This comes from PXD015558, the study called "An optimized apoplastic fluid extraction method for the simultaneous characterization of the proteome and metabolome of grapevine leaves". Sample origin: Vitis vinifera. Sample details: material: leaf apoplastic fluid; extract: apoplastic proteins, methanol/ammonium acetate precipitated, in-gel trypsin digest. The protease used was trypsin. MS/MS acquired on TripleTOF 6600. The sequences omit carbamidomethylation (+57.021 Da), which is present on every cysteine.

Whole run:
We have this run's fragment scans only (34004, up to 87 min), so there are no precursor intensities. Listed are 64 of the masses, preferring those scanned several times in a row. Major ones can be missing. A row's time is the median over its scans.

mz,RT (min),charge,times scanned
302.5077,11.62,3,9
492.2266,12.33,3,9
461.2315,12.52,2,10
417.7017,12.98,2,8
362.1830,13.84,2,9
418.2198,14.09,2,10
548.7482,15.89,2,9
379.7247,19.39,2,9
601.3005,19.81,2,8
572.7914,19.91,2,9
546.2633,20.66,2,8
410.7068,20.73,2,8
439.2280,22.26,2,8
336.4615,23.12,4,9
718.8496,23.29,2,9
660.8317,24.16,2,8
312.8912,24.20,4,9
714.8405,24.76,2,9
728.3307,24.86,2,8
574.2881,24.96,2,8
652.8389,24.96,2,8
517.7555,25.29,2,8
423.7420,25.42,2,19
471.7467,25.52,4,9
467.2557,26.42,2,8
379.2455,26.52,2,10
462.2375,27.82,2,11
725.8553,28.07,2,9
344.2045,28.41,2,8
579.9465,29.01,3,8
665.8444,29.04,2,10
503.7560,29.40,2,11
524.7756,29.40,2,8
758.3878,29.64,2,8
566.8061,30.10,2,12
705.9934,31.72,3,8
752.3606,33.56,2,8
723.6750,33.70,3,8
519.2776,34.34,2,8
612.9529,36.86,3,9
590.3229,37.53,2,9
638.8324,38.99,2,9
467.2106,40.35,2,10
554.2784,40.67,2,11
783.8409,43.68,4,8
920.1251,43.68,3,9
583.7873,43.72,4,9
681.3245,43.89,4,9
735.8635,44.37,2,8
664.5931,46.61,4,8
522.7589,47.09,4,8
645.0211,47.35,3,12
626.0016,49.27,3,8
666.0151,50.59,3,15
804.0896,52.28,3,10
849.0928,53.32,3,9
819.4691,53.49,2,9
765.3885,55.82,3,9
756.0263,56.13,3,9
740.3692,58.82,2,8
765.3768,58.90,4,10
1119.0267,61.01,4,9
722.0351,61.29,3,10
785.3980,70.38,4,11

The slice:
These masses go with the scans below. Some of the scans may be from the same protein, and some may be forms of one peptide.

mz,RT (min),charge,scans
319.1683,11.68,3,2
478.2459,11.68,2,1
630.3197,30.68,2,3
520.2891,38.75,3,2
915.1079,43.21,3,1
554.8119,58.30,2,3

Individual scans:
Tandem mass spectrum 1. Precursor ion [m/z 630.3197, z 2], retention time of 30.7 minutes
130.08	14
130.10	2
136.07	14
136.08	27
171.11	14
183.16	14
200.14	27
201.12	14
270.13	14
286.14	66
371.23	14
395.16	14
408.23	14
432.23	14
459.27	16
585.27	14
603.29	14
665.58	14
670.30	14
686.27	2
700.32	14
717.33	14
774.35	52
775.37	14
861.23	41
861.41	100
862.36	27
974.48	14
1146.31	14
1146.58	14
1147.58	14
Sequence: LGDISGNGNAWR
How sure: strong
Explained peaks:
m/z 171.11: b2+
m/z 201.12: internal IS
m/z 286.14: b3+
m/z 432.23: y3+
m/z 603.29: y5+
m/z 700.32: y6-NH3+
m/z 717.33: y6+
m/z 774.35: y7+
m/z 861.41: y8+
m/z 974.48: y9+

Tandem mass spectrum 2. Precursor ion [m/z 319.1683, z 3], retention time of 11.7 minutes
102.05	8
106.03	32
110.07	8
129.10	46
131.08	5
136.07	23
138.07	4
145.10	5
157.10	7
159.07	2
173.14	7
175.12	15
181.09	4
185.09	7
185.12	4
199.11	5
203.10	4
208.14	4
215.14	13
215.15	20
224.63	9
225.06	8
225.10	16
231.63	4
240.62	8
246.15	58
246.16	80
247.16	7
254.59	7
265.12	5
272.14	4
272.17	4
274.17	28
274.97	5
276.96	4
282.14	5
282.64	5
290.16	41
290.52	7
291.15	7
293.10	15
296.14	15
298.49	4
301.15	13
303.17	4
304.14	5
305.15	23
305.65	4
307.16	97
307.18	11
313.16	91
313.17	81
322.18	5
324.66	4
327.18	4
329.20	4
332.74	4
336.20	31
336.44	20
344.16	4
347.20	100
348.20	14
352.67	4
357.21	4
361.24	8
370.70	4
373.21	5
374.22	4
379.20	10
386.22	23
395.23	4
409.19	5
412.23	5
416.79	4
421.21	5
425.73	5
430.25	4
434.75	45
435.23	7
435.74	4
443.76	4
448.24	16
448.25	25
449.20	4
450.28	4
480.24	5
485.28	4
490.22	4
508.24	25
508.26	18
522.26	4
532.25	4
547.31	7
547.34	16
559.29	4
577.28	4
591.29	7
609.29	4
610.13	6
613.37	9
Sequence: SKYETTAR
How sure: very strong
Explained peaks:
m/z 102.05: immonium E
m/z 175.12: y1+
m/z 181.09: b3-H2O++
m/z 199.11: b2-NH3+
m/z 224.63: y4++
m/z 246.15: y2+
m/z 247.16: y2+ isotope
m/z 296.14: b5-H2O++
m/z 305.15: b5++
m/z 305.65: b5++ isotope
m/z 313.16: precursor-H2O+++
m/z 329.20: y3-H2O+
m/z 347.20: y3+
m/z 348.20: y3+ isotope
m/z 370.70: y6++
m/z 379.20: b3+
m/z 421.21: internal KYE
m/z 425.73: y7-H2O++
m/z 430.25: y4-H2O+
m/z 434.75: y7++
m/z 448.25: y4+
m/z 490.22: b4-H2O+
m/z 508.24: b4+
m/z 522.26: internal KYET
m/z 559.29: y5-H2O+
m/z 577.28: y5+
m/z 591.29: b5-H2O+
m/z 609.29: b5+

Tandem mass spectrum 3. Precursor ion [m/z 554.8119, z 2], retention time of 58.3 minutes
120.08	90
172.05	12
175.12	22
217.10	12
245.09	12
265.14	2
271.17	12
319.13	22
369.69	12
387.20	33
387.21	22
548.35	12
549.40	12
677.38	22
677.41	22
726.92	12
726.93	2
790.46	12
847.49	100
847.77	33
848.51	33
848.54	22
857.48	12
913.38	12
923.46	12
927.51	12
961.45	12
Sequence: FNGLEFLLR
How sure: very strong
Explained peaks:
m/z 120.08: immonium F
m/z 175.12: y1+
m/z 245.09: b2-NH3+
m/z 271.17: y2-NH3+
m/z 319.13: b3+
m/z 548.35: y4+
m/z 677.41: y5+
m/z 790.46: y6+
m/z 847.49: y7+
m/z 848.51: y7+ isotope

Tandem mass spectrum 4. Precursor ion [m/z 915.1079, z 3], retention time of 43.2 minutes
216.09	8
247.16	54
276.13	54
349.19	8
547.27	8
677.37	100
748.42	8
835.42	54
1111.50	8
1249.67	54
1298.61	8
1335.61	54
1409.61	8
Sequence: VFFQSTSPTHYNPSEWSAGAVTTTK
How sure: weak
Explained peaks:
m/z 216.09: internal QS
m/z 276.13: internal FQ
m/z 349.19: y3+
m/z 677.37: y7+
m/z 748.42: y8+
m/z 835.42: y9+
m/z 1111.50: y21++
m/z 1409.61: b12+

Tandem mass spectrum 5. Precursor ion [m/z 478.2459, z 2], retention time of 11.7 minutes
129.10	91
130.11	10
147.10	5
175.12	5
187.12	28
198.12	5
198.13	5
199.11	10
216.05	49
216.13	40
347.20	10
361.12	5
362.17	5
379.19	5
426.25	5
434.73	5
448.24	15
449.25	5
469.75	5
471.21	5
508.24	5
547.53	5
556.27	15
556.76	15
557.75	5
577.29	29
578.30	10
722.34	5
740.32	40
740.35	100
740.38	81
Same neutral mass as scan 2, in a different charge state and at about the same time. Shared peaks include scan 2's b3+, b4+, y1+, y3+, y4+ and y5+.
Sequence: SKYETTAR
How sure: very strong
Explained peaks:
m/z 175.12: y1+
m/z 198.13: b2-H2O+
m/z 199.11: b2-NH3+
m/z 216.13: b2+
m/z 347.20: y3+
m/z 362.17: b3-NH3+
m/z 379.19: b3+
m/z 434.73: y7++
m/z 448.24: y4+
m/z 449.25: y4+ isotope
m/z 469.75: precursor-NH3++
m/z 508.24: b4+
m/z 577.29: y5+
m/z 578.30: y5+ isotope
m/z 722.34: y6-H2O+
m/z 740.35: y6+

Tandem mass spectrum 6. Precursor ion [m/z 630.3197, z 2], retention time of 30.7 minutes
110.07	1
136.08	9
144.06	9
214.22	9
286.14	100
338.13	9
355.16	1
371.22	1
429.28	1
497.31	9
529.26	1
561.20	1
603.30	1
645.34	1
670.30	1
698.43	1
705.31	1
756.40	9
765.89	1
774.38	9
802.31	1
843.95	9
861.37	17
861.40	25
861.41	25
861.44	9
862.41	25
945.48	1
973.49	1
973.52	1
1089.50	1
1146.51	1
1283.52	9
Same precursor as scan 1 and at about the same time. Recurring here: that scan's b3+, y5+ and y8+.
Sequence: LGDISGNGNAWR
How sure: strong
Explained peaks:
m/z 286.14: b3+
m/z 529.26: y4-NH3+
m/z 603.30: y5+
m/z 774.38: y7+
m/z 861.40: y8+
m/z 862.41: y8+ isotope
m/z 1089.50: y10+
m/z 1146.51: y11+

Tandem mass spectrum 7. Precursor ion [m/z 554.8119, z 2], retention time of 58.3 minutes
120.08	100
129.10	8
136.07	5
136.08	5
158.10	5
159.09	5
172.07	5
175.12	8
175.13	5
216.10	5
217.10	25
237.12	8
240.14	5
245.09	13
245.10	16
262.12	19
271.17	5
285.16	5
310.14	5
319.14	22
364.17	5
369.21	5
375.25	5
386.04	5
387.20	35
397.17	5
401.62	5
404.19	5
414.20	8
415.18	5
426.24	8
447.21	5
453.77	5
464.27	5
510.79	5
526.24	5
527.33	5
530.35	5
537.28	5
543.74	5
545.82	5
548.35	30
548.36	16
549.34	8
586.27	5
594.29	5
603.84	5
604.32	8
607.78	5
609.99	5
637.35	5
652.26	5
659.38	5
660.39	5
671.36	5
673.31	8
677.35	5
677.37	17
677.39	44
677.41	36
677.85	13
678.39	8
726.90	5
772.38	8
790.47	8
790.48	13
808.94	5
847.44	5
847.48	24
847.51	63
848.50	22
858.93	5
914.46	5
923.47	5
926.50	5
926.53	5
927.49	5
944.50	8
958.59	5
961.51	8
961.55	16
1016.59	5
The same precursor as scan 3 and at about the same time. Recurring here: that scan's b3+, y1+, y4+, y5+ and y7+.
Sequence: FNGLEFLLR
How sure: very strong
Explained peaks:
m/z 120.08: immonium F
m/z 158.10: y1-NH3+
m/z 172.07: internal NG
m/z 175.12: y1+
m/z 245.10: b2-NH3+
m/z 262.12: b2+
m/z 271.17: y2-NH3+
m/z 319.14: b3+
m/z 414.20: b4-H2O+
m/z 415.18: b4-NH3+
m/z 530.35: y4-H2O+
m/z 545.82: precursor-H2O++
m/z 548.35: y4+
m/z 659.38: y5-H2O+
m/z 660.39: y5-NH3+
m/z 677.39: y5+
m/z 678.39: y5+ isotope
m/z 790.48: y6+
m/z 847.51: y7+
m/z 848.50: y7+ isotope
m/z 944.50: y8-NH3+
m/z 961.55: y8+

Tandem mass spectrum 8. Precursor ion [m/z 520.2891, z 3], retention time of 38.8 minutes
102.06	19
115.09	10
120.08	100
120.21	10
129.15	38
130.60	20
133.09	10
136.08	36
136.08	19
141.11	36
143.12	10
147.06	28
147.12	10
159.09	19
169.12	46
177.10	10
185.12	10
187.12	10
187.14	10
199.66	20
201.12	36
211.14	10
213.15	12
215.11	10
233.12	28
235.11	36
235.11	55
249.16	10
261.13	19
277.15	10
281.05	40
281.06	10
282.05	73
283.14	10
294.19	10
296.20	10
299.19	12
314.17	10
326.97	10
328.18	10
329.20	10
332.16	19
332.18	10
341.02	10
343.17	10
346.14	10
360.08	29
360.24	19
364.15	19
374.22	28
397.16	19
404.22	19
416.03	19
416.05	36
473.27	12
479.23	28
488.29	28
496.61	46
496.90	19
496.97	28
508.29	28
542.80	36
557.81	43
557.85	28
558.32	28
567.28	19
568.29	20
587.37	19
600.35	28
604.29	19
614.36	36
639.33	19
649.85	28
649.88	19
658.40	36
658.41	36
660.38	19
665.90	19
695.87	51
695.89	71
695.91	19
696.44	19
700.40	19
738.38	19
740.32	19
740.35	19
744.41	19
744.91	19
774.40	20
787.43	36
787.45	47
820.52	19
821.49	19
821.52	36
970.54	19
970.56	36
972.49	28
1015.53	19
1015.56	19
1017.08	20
Sequence: APYLVDIEAVQGKR
How sure: very strong
Explained peaks:
m/z 102.06: immonium E
m/z 136.08: immonium Y
m/z 141.11: a2+
m/z 294.19: y5++
m/z 314.17: internal IEA
m/z 328.18: internal LVD
m/z 332.16: b3+
m/z 360.24: y3+
m/z 488.29: y4+
m/z 496.61: y13+++
m/z 508.29: y9++
m/z 557.81: y10++
m/z 587.37: y5+
m/z 614.36: y11++
m/z 658.40: y6+
m/z 695.89: y12++
m/z 744.41: y13++
m/z 744.91: y13++ isotope
m/z 787.45: y7+
m/z 972.49: b9+
m/z 1015.56: y9+

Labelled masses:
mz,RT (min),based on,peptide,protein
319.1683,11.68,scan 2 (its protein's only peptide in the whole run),SKYETTAR,UBC core domain-containing protein (A0ABY9DIJ4) (rests on one peptide)
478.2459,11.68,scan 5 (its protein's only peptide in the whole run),SKYETTAR,UBC core domain-containing protein (A0ABY9DIJ4) (rests on one peptide)
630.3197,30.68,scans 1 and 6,LGDISGNGNAWR,Protein PMR5 (A0A438G1X1)
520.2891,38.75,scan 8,APYLVDIEAVQGKR,Protein PMR5 (A0A438G1X1)
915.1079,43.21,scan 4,VFFQSTSPTHYNPSEWSAGAVTTTK (uncertain),"Protein PMR5 (A0A438G1X1), if the peptide is right"
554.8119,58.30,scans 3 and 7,FNGLEFLLR,Protein PMR5 (A0A438G1X1)

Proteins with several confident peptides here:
- Scans 1, 3, 6, 7 and 8: 3 peptides of Protein PMR5 (PMR5_1, A0A438G1X1). These scans cover residues 114-122, 181-194 and 198-209 of its 350 residues. Scan 4 may belong here too.